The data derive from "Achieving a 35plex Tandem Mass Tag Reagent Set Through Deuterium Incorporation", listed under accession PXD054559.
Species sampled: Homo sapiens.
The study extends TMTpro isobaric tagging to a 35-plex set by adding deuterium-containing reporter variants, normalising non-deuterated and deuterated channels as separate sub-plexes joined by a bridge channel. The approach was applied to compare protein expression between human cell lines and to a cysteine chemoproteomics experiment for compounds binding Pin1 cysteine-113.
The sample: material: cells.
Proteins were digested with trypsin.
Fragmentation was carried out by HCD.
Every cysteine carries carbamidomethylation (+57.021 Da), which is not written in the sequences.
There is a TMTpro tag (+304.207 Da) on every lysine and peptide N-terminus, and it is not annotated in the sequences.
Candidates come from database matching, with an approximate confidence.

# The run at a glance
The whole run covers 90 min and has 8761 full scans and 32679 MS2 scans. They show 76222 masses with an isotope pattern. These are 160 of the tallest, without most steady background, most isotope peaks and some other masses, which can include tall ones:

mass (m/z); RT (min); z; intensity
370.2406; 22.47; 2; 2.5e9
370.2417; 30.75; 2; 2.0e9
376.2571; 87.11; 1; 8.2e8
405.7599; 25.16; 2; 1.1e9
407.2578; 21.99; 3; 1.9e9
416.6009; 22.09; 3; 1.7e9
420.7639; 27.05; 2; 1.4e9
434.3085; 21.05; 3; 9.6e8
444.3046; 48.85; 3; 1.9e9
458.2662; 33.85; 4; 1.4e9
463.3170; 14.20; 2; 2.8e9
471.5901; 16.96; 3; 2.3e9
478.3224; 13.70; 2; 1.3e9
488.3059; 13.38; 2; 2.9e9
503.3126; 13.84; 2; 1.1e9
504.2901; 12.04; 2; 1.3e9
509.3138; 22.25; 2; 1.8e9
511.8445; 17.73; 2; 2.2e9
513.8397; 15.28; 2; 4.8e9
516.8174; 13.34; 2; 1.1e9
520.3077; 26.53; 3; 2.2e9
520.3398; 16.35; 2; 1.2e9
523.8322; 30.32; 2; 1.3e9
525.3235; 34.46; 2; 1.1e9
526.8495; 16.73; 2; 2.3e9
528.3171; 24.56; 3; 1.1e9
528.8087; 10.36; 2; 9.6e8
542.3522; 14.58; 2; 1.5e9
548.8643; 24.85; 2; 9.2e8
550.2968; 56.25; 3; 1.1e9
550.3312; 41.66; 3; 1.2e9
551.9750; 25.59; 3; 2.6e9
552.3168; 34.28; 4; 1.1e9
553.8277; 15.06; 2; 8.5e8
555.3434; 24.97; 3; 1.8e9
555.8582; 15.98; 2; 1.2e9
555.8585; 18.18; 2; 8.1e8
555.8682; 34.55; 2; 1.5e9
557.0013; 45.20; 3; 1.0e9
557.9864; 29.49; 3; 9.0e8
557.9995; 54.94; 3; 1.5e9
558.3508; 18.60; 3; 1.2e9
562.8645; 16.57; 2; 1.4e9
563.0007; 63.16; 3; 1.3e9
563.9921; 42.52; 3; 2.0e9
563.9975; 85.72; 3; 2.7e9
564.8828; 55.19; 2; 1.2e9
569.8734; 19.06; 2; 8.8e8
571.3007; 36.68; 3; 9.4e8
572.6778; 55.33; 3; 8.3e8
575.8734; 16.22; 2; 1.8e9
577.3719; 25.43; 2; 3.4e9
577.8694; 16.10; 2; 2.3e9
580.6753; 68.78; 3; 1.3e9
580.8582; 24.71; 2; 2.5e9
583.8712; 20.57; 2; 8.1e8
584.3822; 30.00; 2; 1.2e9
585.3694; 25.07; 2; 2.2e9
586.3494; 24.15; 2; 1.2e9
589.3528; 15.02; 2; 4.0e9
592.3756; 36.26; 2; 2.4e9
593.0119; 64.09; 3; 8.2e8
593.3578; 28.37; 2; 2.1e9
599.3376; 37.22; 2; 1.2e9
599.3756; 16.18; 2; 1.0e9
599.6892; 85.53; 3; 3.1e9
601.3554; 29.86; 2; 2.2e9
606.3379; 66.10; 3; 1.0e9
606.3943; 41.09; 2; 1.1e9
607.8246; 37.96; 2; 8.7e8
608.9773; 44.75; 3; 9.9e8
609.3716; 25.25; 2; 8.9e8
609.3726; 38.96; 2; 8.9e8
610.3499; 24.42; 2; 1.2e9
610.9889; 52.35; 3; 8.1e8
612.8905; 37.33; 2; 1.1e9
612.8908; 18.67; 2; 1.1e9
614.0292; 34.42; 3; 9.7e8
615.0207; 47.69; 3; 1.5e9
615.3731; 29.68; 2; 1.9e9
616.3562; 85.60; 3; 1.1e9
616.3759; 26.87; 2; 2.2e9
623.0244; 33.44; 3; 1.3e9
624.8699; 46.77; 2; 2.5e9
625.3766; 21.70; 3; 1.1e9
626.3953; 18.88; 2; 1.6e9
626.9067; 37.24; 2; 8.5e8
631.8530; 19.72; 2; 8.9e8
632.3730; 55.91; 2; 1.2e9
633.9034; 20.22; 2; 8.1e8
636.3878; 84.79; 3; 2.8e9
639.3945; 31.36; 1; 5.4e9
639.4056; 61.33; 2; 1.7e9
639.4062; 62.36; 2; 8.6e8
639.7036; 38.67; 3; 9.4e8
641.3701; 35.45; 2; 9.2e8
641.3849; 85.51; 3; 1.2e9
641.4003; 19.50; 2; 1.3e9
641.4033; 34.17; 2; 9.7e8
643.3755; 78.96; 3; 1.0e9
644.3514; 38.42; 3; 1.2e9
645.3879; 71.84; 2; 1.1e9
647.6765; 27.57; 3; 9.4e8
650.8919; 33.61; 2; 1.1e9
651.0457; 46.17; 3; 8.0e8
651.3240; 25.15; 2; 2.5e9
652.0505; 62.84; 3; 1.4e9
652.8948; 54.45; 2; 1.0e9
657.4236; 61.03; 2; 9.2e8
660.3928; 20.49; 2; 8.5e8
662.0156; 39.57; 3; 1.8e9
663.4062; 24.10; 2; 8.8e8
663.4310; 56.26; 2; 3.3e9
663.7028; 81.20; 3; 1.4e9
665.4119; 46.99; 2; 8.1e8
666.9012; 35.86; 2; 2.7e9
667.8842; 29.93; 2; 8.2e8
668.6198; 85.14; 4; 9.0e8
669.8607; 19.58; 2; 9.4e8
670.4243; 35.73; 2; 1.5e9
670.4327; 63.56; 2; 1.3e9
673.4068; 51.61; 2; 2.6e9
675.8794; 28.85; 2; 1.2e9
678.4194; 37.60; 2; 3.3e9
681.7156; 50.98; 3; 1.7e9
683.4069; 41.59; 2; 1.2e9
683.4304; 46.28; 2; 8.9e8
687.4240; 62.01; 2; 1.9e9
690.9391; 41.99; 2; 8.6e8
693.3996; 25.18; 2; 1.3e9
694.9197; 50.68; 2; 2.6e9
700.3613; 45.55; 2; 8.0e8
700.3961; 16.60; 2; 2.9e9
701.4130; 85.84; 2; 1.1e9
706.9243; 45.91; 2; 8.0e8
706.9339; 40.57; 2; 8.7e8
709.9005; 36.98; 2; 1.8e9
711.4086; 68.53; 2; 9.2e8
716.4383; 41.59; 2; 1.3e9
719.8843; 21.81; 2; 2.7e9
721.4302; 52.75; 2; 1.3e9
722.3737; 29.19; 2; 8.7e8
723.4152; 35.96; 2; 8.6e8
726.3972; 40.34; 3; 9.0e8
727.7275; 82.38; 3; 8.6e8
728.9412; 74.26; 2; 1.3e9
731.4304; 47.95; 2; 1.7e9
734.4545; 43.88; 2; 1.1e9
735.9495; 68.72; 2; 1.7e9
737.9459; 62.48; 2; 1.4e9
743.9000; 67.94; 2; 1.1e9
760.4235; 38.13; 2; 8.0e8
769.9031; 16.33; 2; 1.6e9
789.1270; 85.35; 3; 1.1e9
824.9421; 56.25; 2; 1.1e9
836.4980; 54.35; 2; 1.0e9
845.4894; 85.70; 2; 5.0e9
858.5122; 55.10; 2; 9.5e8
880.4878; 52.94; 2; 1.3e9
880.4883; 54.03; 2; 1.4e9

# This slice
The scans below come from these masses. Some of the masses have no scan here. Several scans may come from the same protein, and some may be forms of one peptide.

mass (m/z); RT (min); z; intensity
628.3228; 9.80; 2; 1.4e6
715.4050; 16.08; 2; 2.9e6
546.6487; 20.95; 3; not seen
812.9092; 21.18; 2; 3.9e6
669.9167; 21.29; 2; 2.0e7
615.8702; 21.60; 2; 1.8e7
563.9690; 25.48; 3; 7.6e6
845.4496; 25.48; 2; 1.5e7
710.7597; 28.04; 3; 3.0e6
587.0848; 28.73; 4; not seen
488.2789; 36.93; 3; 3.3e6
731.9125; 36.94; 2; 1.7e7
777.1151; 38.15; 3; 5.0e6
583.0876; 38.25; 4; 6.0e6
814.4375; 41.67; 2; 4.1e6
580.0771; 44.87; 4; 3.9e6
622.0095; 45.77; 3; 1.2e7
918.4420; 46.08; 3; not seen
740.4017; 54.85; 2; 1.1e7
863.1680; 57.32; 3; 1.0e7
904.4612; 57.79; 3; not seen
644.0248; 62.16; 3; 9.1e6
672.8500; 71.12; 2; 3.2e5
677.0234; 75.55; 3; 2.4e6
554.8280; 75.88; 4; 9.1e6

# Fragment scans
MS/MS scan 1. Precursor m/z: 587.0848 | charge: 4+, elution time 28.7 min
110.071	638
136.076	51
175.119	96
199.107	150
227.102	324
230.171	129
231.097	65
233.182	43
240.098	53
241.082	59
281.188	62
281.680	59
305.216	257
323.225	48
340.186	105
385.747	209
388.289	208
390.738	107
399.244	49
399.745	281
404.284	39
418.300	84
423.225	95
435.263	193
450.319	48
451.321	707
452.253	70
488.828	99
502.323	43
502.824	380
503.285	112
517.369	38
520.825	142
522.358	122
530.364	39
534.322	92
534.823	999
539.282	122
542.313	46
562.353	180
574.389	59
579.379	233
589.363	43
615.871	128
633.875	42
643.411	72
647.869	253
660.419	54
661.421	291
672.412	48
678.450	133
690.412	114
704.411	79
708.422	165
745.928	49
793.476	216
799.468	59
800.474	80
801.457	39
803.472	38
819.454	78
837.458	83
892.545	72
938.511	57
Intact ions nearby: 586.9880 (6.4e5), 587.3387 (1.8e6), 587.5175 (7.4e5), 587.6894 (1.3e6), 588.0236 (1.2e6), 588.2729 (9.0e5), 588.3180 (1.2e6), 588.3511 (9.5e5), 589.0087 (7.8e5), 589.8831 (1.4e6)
First choice: M(ox)SPKPELTEEQK
Confidence: 0.99
Competing matches: none in contention
Peak labels: 534.823 [b4++], 451.321 [y1], 305.216 [tag ion], 647.869 [b6++], 579.379 [y2], 562.353 [y2-NH3], 708.422 [y3], 539.282 [b2], 690.412 [y3-H2O], 340.186 [internal-PEL], 837.458 [y4], 704.411 [b7++], 819.454 [b9++], 452.253 [b1], 281.680 [y2-NH3++], 938.511 [y5], 745.928 [b8-H2O++]

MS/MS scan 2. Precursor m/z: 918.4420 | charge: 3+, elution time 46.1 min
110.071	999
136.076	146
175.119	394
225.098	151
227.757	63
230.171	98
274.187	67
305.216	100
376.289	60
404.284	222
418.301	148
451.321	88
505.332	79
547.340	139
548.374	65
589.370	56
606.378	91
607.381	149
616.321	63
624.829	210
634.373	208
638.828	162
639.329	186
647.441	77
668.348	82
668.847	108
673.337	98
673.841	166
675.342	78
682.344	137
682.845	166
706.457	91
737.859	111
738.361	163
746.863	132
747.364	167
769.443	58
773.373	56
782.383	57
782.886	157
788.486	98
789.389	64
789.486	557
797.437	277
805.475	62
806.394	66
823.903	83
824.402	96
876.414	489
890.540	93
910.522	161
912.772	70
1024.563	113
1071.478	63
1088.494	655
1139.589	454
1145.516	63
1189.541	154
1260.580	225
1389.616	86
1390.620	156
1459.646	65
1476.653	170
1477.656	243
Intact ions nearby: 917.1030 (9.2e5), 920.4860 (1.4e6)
First choice: IESYLNDHSEATPDSNGSALGDR as its M+1 isotope
Confidence: 0.99
Competing matches: none in contention
Peak labels: 110.071 [imm(H)], 1088.494 [y11], 876.414 [y9], 1139.589 [b7], 175.119 [y1], 797.437 [b4], 1477.656 [y15 13C], 1260.580 [y13], 634.373 [b3], 639.329 [b8++ 13C], 1476.653 [y15], 747.364 [b10++ 13C], 682.845 [b9++ 13C], 673.841 [b9-H2O++ 13C], 738.361 [b10-H2O++ 13C], 638.828 [b8++], 910.522 [b5], 782.886 [b11++ 13C], 1390.620 [y14 13C], 1189.541 [y12], 225.098 [internal-HS], 607.381 [a3 13C], 418.301 [b1], 136.076 [imm(Y)], 547.340 [b2], 682.344 [b9++], 746.863 [b10++], 1024.563 [b6], 737.859 [b10-H2O++], 305.216 [tag ion], 673.337 [b9-H2O++], 824.402 [b12-NH3++], 606.378 [a3], 1389.616 [y14], 823.903 [b12-H2O++], 675.342 [y7], 789.389 [y8], 1071.478 [y11-NH3], 769.443 [a4], 782.383 [b11++], 773.373 [b11-H2O++]

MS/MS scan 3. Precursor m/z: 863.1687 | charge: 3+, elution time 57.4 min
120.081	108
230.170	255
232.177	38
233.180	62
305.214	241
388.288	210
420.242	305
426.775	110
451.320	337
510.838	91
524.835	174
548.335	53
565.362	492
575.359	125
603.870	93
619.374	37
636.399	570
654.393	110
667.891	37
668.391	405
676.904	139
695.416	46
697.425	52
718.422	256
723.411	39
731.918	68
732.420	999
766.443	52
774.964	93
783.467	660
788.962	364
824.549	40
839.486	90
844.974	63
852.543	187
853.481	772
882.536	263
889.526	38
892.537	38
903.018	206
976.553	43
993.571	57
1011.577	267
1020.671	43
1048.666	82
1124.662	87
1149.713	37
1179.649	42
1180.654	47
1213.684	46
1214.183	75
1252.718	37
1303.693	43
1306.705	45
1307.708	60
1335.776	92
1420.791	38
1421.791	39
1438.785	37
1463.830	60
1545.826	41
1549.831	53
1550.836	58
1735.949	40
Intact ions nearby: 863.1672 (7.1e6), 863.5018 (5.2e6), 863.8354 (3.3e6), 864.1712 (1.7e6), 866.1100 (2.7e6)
First choice: DKPVTGEQIEVFANK
Confidence: 0.99
Competing matches: none in contention
Peak labels: 732.420 [b8++], 853.481 [b10++], 783.467 [y4], 636.399 [y3], 565.362 [y2], 668.391 [b7++], 788.962 [b9++], 451.320 [y1], 420.242 [b1], 1011.577 [y6], 882.536 [y5], 305.214 [tag ion], 903.018 [b11++], 852.543 [b2], 524.835 [b4++], 575.359 [b5++], 426.775 [b2++], 120.081 [imm(F)], 603.870 [b6++], 1335.776 [b7], 1124.662 [y7], 1048.666 [b4], 844.974 [b10-NH3++], 1463.830 [b8], 993.571 [y6-H2O], 548.335 [y2-NH3], 766.443 [y4-NH3], 1020.671 [a4], 976.553 [b12++], 1735.949 [y13], 824.549 [a2], 723.411 [b8-H2O++], 1438.785 [y10], 1149.713 [b5], 619.374 [y3-NH3], 1252.718 [y8]

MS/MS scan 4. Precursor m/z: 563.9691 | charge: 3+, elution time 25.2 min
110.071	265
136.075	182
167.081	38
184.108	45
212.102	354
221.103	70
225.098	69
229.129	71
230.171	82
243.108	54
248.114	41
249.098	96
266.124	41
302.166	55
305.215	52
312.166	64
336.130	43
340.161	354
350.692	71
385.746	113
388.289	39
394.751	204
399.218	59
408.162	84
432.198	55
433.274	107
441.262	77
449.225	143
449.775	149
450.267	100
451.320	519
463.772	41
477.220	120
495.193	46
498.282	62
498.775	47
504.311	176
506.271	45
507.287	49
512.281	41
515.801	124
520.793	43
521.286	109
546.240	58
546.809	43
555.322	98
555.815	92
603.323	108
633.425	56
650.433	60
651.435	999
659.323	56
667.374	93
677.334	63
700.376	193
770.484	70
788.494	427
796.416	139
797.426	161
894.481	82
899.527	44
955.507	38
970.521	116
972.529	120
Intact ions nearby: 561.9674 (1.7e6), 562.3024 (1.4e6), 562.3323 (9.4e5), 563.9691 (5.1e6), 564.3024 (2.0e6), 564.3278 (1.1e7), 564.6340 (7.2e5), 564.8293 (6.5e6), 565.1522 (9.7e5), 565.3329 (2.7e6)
First choice: QAYEPPPPPAYR
Confidence: 0.99
Competing matches: none in contention
Peak labels: 700.376 [y6], 136.075 [imm(Y)], 504.311 [b2], 797.426 [y7], 796.416 [b4], 603.323 [y5], 433.274 [b1], 667.374 [b3], 894.481 [y8], 350.692 [y6++], 399.218 [y7++], 302.166 [y5++], 305.215 [tag ion], 506.271 [y4]

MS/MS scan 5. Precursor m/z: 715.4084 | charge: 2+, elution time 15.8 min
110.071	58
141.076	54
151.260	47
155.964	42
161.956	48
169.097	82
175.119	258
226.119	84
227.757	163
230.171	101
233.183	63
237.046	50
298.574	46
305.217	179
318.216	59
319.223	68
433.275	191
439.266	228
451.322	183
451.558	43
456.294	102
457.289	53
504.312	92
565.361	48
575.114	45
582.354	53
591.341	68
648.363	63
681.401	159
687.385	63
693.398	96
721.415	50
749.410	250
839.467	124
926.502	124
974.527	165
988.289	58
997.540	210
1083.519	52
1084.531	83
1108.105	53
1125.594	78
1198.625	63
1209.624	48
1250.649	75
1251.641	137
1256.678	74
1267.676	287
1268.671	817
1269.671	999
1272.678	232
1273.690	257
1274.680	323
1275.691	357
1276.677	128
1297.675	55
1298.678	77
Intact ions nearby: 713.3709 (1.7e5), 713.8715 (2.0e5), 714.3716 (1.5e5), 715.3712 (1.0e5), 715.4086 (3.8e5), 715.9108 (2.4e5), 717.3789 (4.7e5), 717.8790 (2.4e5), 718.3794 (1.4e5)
First choice: QASGTPQPALR
Confidence: 0.99
Competing matches: none in contention
Peak labels: 175.119 [y1], 749.410 [b5], 439.266 [y4-NH3], 997.540 [y10], 433.275 [b1], 974.527 [b7], 681.401 [y6], 839.467 [y8], 926.502 [y9], 456.294 [y4], 504.312 [b2], 1125.594 [b9-NH3], 591.341 [b3], 648.363 [b4], 721.415 [a5]

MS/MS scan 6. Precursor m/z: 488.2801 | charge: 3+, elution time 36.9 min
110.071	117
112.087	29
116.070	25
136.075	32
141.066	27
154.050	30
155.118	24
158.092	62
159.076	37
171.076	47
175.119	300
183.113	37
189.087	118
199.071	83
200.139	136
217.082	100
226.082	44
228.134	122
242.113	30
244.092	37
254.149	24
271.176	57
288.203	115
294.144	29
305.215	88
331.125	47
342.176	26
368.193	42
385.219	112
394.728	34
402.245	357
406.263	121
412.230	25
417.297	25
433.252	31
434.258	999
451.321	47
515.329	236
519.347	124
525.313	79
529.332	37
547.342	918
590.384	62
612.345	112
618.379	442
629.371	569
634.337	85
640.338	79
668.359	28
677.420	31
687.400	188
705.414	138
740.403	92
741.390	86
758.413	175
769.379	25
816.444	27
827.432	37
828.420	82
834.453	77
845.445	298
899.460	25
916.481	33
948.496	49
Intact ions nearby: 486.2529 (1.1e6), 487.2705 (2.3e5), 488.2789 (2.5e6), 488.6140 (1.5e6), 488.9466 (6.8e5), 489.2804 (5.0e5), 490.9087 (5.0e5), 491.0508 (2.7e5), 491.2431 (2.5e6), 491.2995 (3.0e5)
First choice: ELASENINLR
Confidence: 0.99
Competing matches: none in contention
Peak labels: 434.258 [b1], 547.342 [b2], 629.371 [y5], 618.379 [b3], 402.245 [y3], 175.119 [y1], 845.445 [y7], 515.329 [y4], 687.400 [b4-H2O], 758.413 [y6], 705.414 [b4], 200.139 [internal-NI-CO], 519.347 [a2], 228.134 [internal-NI], 406.263 [a1], 189.087 [internal-SE-CO], 288.203 [y2], 612.345 [y5-NH3], 385.219 [y3-NH3], 217.082 [internal-SE], 740.403 [y6-H2O], 305.215 [tag ion], 741.390 [y6-NH3], 199.071 [internal-SE-H2O], 828.420 [y7-NH3], 834.453 [b5], 590.384 [a3], 158.092 [y1-NH3], 271.176 [y2-NH3], 948.496 [b6], 331.125 [internal-SEN], 226.082 [internal-EN-H2O], 159.076 [internal-AS], 827.432 [y7-H2O], 529.332 [b2-H2O], 244.092 [internal-EN], 916.481 [y8], 112.087 [imm(R-NH3)], 141.066 [internal-AS-H2O], 816.444 [b5-H2O], 342.176 [internal-NIN], 899.460 [y8-NH3]

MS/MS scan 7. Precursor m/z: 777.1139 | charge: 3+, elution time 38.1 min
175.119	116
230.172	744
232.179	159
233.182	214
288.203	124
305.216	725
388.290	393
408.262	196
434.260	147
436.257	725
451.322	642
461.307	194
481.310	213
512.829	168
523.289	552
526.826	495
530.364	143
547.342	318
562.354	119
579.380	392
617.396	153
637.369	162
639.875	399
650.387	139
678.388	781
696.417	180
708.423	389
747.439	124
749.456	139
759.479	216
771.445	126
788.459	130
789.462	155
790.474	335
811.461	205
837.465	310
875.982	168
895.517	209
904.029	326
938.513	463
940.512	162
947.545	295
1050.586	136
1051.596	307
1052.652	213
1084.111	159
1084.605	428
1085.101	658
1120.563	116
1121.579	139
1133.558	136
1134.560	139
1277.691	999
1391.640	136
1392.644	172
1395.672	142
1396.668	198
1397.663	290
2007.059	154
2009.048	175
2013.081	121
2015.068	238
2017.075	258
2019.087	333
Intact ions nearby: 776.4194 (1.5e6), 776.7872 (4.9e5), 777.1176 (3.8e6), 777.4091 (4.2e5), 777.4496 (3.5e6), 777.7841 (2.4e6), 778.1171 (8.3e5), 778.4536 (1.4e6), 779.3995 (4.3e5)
Relative to scan 1, this peptide measures about 15.99 Da lighter. Shared peaks include scan 1's y1, y2, y3, y4 and y5. Shifted by that mass, divided by the ion's charge: scan 1's b1 to 436.257, b2 to 523.289, b4++ to 526.826, b6++ to 639.875, b7++ to 696.417.
First choice: MSPKPELTEEQK
Confidence: 0.99
Competing matches: none in contention
Peak labels: 1277.691 [y8], 305.216 [tag ion], 436.257 [b1], 451.322 [y1], 523.289 [b2], 526.826 [b4++], 938.513 [y5], 639.875 [b6++], 579.380 [y2], 708.423 [y3], 904.029 [y10++], 837.465 [y4], 1051.596 [y6], 947.545 [y11++], 1052.652 [b4], 895.517 [y10-NH3++], 811.461 [b9++], 408.262 [a1], 696.417 [b7++], 875.982 [b10++], 617.396 [internal-SPK], 530.364 [internal-PK], 771.445 [precursor-NH3+++], 562.354 [y2-NH3]

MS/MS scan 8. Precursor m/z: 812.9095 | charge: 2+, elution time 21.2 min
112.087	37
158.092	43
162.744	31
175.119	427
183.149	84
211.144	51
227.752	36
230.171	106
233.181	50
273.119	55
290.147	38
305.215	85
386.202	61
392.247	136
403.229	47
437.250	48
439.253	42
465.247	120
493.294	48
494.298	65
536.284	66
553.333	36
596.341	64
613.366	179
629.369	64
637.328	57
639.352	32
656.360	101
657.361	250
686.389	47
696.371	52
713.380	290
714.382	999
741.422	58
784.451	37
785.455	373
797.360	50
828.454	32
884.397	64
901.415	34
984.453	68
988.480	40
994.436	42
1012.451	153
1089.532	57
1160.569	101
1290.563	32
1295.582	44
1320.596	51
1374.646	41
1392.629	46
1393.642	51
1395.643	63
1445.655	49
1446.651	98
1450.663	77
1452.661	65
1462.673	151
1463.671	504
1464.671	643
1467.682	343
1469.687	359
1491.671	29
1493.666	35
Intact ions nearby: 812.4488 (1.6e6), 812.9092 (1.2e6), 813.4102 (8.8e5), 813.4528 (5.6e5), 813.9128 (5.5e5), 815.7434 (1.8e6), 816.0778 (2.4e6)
First choice: CATCSQPILDR
Confidence: 0.99
Competing matches: none in contention
Peak labels: 175.119 [y1], 613.366 [y5], 1012.451 [b6], 465.247 [b1], 1160.569 [y10], 305.215 [tag ion], 984.453 [a6], 536.284 [b2], 884.397 [b5], 596.341 [y5-NH3], 386.202 [y3-NH3], 741.422 [y6], 637.328 [b3], 1089.532 [y9], 273.119 [y2-NH3], 797.360 [b4], 437.250 [a1], 403.229 [y3], 158.092 [y1-NH3], 994.436 [b6-H2O], 439.253 [internal-PILD], 988.480 [y8], 290.147 [y2], 112.087 [imm(R-NH3)], 828.454 [y7]

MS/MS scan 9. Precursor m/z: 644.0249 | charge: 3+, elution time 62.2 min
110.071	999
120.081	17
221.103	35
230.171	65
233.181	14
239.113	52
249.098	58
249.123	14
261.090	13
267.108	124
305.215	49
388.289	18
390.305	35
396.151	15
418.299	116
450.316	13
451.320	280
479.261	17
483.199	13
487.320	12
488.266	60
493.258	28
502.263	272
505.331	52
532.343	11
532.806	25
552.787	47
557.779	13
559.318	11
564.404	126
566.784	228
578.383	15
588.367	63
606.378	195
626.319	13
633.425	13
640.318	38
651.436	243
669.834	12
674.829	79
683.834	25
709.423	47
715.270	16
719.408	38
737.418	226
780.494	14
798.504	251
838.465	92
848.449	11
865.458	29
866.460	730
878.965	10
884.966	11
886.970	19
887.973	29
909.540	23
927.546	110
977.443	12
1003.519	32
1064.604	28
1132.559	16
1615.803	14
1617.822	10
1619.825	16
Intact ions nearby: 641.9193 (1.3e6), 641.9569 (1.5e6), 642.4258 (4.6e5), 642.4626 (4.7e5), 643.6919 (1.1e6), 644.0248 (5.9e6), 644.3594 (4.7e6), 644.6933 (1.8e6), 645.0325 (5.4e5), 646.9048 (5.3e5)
First choice: ISTMEHEFSIK
Confidence: 0.99
Competing matches: none in contention
Peak labels: 110.071 [imm(H)], 866.460 [b5], 451.320 [y1], 502.263 [b6++], 798.504 [y4], 651.436 [y3], 566.784 [b7++], 737.418 [b4], 606.378 [b3], 564.404 [y2], 267.108 [internal-EH], 418.299 [b1], 927.546 [y5], 838.465 [a5], 674.829 [b9-H2O++], 588.367 [b3-H2O], 249.098 [internal-EH-H2O], 239.113 [internal-EH-CO], 505.331 [b2], 305.215 [tag ion], 709.423 [a4], 640.318 [b8++], 719.408 [b4-H2O], 390.305 [a1], 1003.519 [b6], 1064.604 [y6], 493.258 [b6-H2O++], 532.806 [y6++], 683.834 [b9++], 909.540 [y5-H2O], 120.081 [imm(F)], 1132.559 [b7], 396.151 [internal-EHE], 578.383 [a3], 780.494 [y4-H2O], 261.090 [internal-ME], 557.779 [b7-H2O++], 633.425 [y3-H2O], 487.320 [b2-H2O], 848.449 [b5-H2O]

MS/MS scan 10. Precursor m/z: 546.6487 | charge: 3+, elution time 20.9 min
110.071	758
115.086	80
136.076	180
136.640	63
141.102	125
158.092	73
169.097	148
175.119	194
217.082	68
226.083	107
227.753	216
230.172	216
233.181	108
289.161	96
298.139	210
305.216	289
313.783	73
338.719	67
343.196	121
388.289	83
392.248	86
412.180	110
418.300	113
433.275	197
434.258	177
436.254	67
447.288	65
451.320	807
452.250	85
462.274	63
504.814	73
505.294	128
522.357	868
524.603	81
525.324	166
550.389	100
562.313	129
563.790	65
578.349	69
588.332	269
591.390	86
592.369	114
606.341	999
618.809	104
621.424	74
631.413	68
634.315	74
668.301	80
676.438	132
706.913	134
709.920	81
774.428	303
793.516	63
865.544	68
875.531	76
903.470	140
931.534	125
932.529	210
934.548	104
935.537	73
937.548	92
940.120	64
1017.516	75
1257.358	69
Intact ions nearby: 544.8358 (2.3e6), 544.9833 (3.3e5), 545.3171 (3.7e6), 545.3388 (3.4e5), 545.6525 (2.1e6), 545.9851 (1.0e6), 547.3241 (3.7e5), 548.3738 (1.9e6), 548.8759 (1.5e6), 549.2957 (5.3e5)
First choice: EATPAENVAK
Confidence: 0.99
Competing matches: none in contention
Peak labels: 606.341 [b3], 522.357 [y2], 451.320 [y1], 774.428 [b5], 305.216 [tag ion], 588.332 [b3-H2O], 298.139 [internal-PAE], 434.258 [b1], 903.470 [b6], 505.294 [b2], 412.180 [internal-PAEN], 1017.516 [b7], 621.424 [y3], 935.537 [y6], 578.349 [a3]

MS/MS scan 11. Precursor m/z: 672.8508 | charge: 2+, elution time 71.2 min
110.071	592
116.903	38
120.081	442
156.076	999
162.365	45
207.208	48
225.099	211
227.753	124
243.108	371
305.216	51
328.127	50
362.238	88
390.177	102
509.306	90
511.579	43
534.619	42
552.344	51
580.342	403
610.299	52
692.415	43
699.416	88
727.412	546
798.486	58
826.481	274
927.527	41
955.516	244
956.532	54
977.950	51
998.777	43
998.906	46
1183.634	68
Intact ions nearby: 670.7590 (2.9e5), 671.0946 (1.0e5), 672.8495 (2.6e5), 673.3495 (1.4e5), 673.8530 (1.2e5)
First choice: GFAFVEFSH
Confidence: 0.99
Competing matches: none in contention
Peak labels: 156.076 [y1], 110.071 [imm(H)], 727.412 [b4], 120.081 [imm(F)], 580.342 [b3], 243.108 [y2], 826.481 [b5], 955.516 [b6], 225.099 [y2-H2O], 390.177 [y3], 509.306 [b2], 362.238 [b1], 699.416 [a4], 798.486 [a5], 552.344 [a3], 305.216 [tag ion], 927.527 [a6]

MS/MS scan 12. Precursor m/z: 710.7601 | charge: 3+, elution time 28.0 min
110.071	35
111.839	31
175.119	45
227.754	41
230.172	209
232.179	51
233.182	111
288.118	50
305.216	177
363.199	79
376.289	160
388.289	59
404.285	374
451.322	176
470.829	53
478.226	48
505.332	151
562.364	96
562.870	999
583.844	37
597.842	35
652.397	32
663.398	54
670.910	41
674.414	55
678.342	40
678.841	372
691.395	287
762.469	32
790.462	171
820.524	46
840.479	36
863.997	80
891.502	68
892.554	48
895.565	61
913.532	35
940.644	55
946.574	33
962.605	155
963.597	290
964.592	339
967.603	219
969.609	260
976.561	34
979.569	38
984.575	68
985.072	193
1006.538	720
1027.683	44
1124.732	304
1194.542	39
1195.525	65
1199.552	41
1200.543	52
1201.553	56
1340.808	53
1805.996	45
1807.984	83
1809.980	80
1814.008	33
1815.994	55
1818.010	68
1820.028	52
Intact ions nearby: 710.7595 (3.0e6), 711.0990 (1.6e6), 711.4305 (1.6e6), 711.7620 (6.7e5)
First choice: not identified

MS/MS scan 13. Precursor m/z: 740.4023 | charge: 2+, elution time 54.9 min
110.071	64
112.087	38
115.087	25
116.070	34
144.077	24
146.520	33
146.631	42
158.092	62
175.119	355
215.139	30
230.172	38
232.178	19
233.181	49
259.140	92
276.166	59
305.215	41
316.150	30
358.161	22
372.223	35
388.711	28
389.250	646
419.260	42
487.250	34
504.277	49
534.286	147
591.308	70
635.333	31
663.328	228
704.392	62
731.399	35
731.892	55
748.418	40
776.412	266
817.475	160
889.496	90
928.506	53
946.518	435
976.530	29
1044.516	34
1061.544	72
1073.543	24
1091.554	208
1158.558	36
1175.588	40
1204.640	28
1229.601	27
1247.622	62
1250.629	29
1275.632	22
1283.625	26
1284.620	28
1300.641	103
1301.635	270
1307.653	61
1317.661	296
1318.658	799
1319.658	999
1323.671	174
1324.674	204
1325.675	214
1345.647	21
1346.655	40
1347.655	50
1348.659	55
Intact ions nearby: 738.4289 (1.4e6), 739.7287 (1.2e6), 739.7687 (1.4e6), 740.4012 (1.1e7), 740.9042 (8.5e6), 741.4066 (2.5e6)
First choice: NDELLSDLTR
Confidence: 0.99
Competing matches: none in contention
Peak labels: 389.250 [y3], 946.518 [y8], 175.119 [y1], 776.412 [b4], 663.328 [b3], 1091.554 [b7], 817.475 [y7], 534.286 [b2], 259.140 [y2-NH3], 889.496 [b5], 1061.544 [y9], 591.308 [y5], 704.392 [y6], 158.092 [y1-NH3], 276.166 [y2], 731.892 [precursor-NH3++], 928.506 [y8-H2O], 504.277 [y4], 419.260 [b1], 305.215 [tag ion], 748.418 [a4], 112.087 [imm(R-NH3)], 731.399 [precursor-H2O++], 372.223 [y3-NH3], 1044.516 [y9-NH3], 487.250 [y4-NH3], 635.333 [a3], 215.139 [internal-LT], 316.150 [internal-LSD], 976.530 [b6], 1204.640 [b8], 1073.543 [b7-H2O], 358.161 [internal-DEL]

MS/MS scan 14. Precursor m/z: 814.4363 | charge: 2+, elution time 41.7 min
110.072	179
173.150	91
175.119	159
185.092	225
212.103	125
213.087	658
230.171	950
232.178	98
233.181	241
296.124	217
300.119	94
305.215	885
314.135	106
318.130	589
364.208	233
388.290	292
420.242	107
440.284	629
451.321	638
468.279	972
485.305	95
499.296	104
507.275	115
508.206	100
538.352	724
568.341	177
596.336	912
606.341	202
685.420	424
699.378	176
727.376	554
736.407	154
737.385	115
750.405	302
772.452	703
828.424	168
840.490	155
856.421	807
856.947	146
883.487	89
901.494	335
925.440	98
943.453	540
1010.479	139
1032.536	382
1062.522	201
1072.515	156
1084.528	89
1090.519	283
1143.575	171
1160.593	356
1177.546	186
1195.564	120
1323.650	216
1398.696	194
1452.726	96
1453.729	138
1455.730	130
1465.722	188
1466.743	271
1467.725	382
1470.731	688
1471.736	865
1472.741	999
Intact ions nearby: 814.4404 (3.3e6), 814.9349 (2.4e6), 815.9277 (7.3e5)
First choice: YQMESFSK
Confidence: 0.99
Competing matches: none in contention
Peak labels: 468.279 [b1], 596.336 [b2], 305.215 [tag ion], 856.421 [b4], 538.352 [y2], 772.452 [y4], 451.321 [y1], 440.284 [a1], 727.376 [b3], 943.453 [b5], 685.420 [y3], 1032.536 [y6], 1160.593 [y7], 901.494 [y5], 1090.519 [b6], 1062.522 [a6], 1177.546 [b7], 568.341 [a2], 699.378 [a3], 1143.575 [y7-NH3], 828.424 [a4], 1072.515 [b6-H2O], 925.440 [b5-H2O], 883.487 [y5-H2O]

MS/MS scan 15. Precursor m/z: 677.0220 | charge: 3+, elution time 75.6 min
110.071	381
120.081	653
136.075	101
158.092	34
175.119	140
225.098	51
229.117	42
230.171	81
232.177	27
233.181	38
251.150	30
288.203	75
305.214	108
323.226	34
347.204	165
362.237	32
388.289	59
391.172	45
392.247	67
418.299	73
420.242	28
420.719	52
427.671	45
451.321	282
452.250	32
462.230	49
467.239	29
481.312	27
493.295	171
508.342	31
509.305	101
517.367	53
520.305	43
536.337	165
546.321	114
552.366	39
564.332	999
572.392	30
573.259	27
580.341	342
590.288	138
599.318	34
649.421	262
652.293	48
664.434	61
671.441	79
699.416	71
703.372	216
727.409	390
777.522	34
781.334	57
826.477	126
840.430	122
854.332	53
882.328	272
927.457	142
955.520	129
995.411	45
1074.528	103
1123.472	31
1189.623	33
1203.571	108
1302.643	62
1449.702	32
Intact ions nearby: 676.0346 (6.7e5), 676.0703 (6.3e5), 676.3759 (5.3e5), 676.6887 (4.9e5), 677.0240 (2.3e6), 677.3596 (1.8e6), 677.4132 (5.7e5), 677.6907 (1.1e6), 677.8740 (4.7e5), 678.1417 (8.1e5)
Compared with scan 11, this peptide measures about 684.36 Da heavier. The peaks in common include that scan's b1, b2, b3, b4, b5 and b6. Moved by the same mass: scan 11's y1 to 840.430 (y7 here), y2 to 927.457 (y8 here), y3 to 1074.528 (y9 here).
First choice: GFAFVEFSHLQDATR
Confidence: 0.99
Competing matches: none in contention
Peak labels: 120.081 [imm(F)], 727.409 [b4], 110.071 [imm(H)], 580.341 [b3], 703.372 [y6], 347.204 [y3], 927.457 [y8], 175.119 [y1], 590.288 [y5], 955.520 [b6], 826.477 [b5], 840.430 [y7], 1203.571 [y10], 305.214 [tag ion], 1074.528 [y9], 509.305 [b2], 699.416 [a4], 1302.643 [y11], 420.719 [y7++], 225.098 [internal-SH], 462.230 [y4], 229.117 [internal-VE], 158.092 [y1-NH3], 1189.623 [b8], 1449.702 [y12], 362.237 [b1], 251.150 [internal-HL], 481.312 [a2], 573.259 [y5-NH3]

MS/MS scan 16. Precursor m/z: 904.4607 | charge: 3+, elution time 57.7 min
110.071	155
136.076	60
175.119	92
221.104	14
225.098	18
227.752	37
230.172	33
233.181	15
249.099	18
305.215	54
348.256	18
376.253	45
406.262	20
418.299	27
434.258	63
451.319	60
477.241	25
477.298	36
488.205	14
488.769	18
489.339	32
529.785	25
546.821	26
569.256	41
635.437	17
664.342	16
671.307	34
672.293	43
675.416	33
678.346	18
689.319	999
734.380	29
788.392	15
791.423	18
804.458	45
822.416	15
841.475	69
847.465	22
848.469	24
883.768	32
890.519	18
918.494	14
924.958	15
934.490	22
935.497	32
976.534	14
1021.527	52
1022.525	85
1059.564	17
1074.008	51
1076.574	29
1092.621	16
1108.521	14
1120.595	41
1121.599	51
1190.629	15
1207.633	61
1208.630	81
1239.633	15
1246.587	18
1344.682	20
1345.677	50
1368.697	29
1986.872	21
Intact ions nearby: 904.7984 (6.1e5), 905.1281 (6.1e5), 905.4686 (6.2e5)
First choice: ALWENGTYQHSVSSLASVSSQR
Confidence: 0.99
Competing matches: none in contention
Peak labels: 110.071 [imm(H)], 175.119 [y1], 1208.630 [y12 13C], 1207.633 [y12], 136.076 [imm(Y)], 305.215 [tag ion], 1021.527 [y10], 1121.599 [y11 13C], 376.253 [b1], 804.458 [b4], 1120.595 [y11], 675.416 [b3], 489.339 [b2], 1076.574 [b7], 734.380 [y7], 477.241 [y4], 848.469 [y8 13C], 847.465 [y8], 934.490 [y9], 1344.682 [y13], 348.256 [a1], 664.342 [y13-NH3++], 1239.633 [b8], 918.494 [b5]

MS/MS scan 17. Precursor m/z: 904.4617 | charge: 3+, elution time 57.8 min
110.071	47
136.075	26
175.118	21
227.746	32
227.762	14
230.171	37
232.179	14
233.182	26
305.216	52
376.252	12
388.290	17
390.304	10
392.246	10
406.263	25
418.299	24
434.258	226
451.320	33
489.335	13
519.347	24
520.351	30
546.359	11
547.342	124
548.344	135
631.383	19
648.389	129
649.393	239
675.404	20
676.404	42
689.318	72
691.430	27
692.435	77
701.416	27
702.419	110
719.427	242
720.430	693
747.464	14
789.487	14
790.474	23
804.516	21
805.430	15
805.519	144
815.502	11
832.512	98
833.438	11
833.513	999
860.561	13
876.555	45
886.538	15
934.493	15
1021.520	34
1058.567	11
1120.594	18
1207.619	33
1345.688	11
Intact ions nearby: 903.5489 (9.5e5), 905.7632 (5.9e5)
The same precursor as scan 16 and at about the same time. Recurring here: scan 16's b1, b2, y1, y9, y10, y11 and y12.
First choice: ALWENGTYQHSVSSLASVSSQR
Confidence: 0.90
Competing matches: none in contention
Peak labels: 305.216 [tag ion], 110.071 [imm(H)], 1021.520 [y10], 1207.619 [y12], 136.075 [imm(Y)], 175.118 [y1], 1120.594 [y11], 934.493 [y9], 489.335 [b2], 376.252 [b1], 1058.567 [b7-H2O]

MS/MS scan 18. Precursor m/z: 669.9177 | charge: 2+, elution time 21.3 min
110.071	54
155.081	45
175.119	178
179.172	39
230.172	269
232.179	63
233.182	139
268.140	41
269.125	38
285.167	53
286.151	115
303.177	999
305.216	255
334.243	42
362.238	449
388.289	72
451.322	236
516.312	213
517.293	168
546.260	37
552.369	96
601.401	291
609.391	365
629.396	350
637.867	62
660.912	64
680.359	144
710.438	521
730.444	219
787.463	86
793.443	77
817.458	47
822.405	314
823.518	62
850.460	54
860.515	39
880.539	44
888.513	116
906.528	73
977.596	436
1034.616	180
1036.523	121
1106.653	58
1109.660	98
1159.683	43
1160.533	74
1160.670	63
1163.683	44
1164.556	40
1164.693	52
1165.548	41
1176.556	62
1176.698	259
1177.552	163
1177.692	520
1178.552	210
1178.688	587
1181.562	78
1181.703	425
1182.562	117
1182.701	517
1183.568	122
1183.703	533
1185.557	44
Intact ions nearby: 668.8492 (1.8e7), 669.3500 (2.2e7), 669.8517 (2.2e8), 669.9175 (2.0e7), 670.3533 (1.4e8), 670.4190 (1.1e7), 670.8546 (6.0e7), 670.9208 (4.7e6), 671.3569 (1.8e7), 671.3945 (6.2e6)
First choice: GPGITGTK
Confidence: 0.99
Competing matches: none in contention
Peak labels: 710.438 [y4], 362.238 [b1], 977.596 [y7], 609.391 [y3], 629.396 [b4], 601.401 [a4], 305.216 [tag ion], 451.322 [y1], 730.444 [b5], 516.312 [b3], 888.513 [b7], 552.369 [y2], 787.463 [b6], 660.912 [precursor-H2O++], 823.518 [y5], 880.539 [y6], 334.243 [a1], 860.515 [a7]

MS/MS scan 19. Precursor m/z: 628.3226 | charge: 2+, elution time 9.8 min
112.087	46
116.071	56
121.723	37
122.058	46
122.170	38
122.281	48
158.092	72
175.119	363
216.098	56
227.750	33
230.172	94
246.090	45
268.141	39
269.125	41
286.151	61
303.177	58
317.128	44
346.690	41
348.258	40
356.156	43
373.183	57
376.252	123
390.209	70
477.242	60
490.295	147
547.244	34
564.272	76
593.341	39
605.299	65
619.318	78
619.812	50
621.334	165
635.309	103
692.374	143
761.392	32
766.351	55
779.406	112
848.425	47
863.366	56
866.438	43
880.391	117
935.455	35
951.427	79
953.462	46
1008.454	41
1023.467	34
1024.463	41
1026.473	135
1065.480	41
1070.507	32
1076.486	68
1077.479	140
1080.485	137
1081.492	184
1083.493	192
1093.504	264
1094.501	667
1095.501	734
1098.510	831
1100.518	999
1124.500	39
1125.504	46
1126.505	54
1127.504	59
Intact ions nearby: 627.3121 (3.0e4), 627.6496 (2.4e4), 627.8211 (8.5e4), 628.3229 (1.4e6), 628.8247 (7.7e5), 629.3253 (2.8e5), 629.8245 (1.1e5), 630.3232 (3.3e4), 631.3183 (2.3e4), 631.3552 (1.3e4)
First choice: ANMASSSQR
Confidence: 0.99
Competing matches: none in contention
Peak labels: 175.119 [y1], 621.334 [b3], 490.295 [b2], 692.374 [b4], 376.252 [b1], 880.391 [y8], 779.406 [b5], 635.309 [y6], 619.318 [precursor-H2O++], 564.272 [y5], 158.092 [y1-NH3], 390.209 [y3], 286.151 [y2-NH3], 477.242 [y4], 303.177 [y2], 373.183 [y3-NH3], 863.366 [y8-NH3], 766.351 [y7], 619.812 [precursor-NH3++], 848.425 [b6-H2O], 112.087 [imm(R-NH3)], 953.462 [b7], 317.128 [internal-NMA], 866.438 [b6], 348.258 [a1], 593.341 [a3], 935.455 [b7-H2O], 547.244 [y5-NH3], 761.392 [b5-H2O]

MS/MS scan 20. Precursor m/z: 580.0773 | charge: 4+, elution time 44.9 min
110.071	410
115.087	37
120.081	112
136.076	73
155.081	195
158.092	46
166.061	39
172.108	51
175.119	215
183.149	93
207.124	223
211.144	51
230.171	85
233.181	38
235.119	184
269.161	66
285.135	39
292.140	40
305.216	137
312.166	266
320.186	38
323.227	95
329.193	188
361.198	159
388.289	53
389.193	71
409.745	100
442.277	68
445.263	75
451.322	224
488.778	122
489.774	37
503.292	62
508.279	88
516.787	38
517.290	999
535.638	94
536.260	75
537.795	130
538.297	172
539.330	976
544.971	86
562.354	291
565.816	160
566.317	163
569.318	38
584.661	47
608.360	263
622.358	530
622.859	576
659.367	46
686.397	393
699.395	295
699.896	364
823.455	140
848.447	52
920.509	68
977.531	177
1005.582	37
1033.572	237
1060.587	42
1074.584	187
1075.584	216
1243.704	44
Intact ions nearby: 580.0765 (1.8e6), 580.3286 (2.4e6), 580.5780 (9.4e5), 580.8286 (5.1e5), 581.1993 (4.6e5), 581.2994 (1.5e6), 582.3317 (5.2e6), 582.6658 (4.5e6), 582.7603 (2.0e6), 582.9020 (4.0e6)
First choice: R(me)GASQASGPLPGPHFPLPGR
Confidence: 0.85
Competing matches: something unlisted [0.15]
Peak labels: 517.290 [b8++], 539.330 [y5], 622.859 [b10++ 13C], 622.358 [b10++], 110.071 [imm(H)], 686.397 [y6], 699.896 [b12++ 13C], 699.395 [b12++], 312.166 [y3-NH3], 1033.572 [b8], 207.124 [internal-PH-CO], 1075.584 [y10 13C], 175.119 [y1], 155.081 [internal-GP], 329.193 [y3], 1074.584 [y10], 235.119 [internal-PH], 977.531 [y9], 538.297 [y10++ 13C], 566.317 [b9++ 13C], 565.816 [b9++], 823.455 [y7], 305.216 [tag ion], 537.795 [y10++], 488.778 [b7++], 120.081 [imm(F)], 409.745 [b5++], 183.149 [internal-PL-CO], 508.279 [b8-H2O++], 445.263 [b6++], 536.260 [internal-PGPHF], 389.193 [internal-PGPH], 920.509 [y8], 442.277 [y4], 211.144 [internal-PL], 158.092 [y1-NH3], 1243.704 [b10], 292.140 [internal-GPH], 285.135 [internal-HF], 1005.582 [a8]

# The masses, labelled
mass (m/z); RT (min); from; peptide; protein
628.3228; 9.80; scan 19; ANMASSSQR; CETN2
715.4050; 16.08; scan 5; QASGTPQPALR; PHLDB2
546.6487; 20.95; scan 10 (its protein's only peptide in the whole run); EATPAENVAK; FASTKD5 (rests on one peptide)
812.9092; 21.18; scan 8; CATCSQPILDR; TRIP6
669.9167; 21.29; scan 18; GPGITGTK; RBM10
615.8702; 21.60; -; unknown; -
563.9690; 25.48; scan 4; QAYEPPPPPAYR; TRIP6
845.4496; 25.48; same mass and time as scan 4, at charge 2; QAYEPPPPPAYR; TRIP6
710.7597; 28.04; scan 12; unknown; -
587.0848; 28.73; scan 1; M(ox)SPKPELTEEQK; CETN2
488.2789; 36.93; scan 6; ELASENINLR; PHLDB2
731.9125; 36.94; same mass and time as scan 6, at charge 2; ELASENINLR; PHLDB2
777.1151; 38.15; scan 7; MSPKPELTEEQK; CETN2
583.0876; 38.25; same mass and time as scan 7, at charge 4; MSPKPELTEEQK; CETN2
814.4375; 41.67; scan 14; YQMESFSK; SCLT1
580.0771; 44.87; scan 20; R(me)GASQASGPLPGPHFPLPGR; TRIP6
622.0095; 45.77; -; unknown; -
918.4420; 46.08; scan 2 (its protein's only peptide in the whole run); IESYLNDHSEATPDSNGSALGDR as its M+1 isotope; FAM83B (rests on one peptide)
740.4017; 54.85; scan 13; NDELLSDLTR; PHLDB2
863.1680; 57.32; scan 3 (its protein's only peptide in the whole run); DKPVTGEQIEVFANK; THOC1 (rests on one peptide)
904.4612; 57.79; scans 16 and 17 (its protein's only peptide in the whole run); ALWENGTYQHSVSSLASVSSQR; FAM83B (rests on one peptide)
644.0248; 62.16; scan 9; ISTMEHEFSIK; SCLT1
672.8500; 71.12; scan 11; GFAFVEFSH; RBM10
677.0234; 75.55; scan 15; GFAFVEFSHLQDATR; RBM10
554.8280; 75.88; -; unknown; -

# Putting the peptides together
- Scans 1, 7 and 19: 2 peptides of Centrin-2 (CETN2, P41208). These scans cover residues 8-16 and 19-30 of its 172 residues.
- Scans 2, 16 and 17: 2 peptides of Protein FAM83B (FAM83B, Q5T0W9). These scans cover residues 299-320 and 497-519 of its 1011 residues.
- Scans 4, 8 and 20: 3 peptides of Thyroid receptor-interacting protein 6 (TRIP6, Q15654). These scans cover residues 121-132, 186-205 and 339-349 of its 476 residues.
- Scans 5, 6 and 13: 3 peptides of Pleckstrin homology-like domain family B member 2 (PHLDB2, Q86SQ0). These scans cover residues 228-237, 400-410 and 540-549 of its 1253 residues.
- Scans 9 and 14: 2 peptides of Sodium channel and clathrin linker 1 (SCLT1, Q96NL6). These scans cover residues 22-29 and 545-555 of its 688 residues.
- Scans 11, 15 and 18: 3 peptides of RNA-binding protein 10 (RBM10, P98175). These scans cover residues 172-186 and 465-472 of its 930 residues.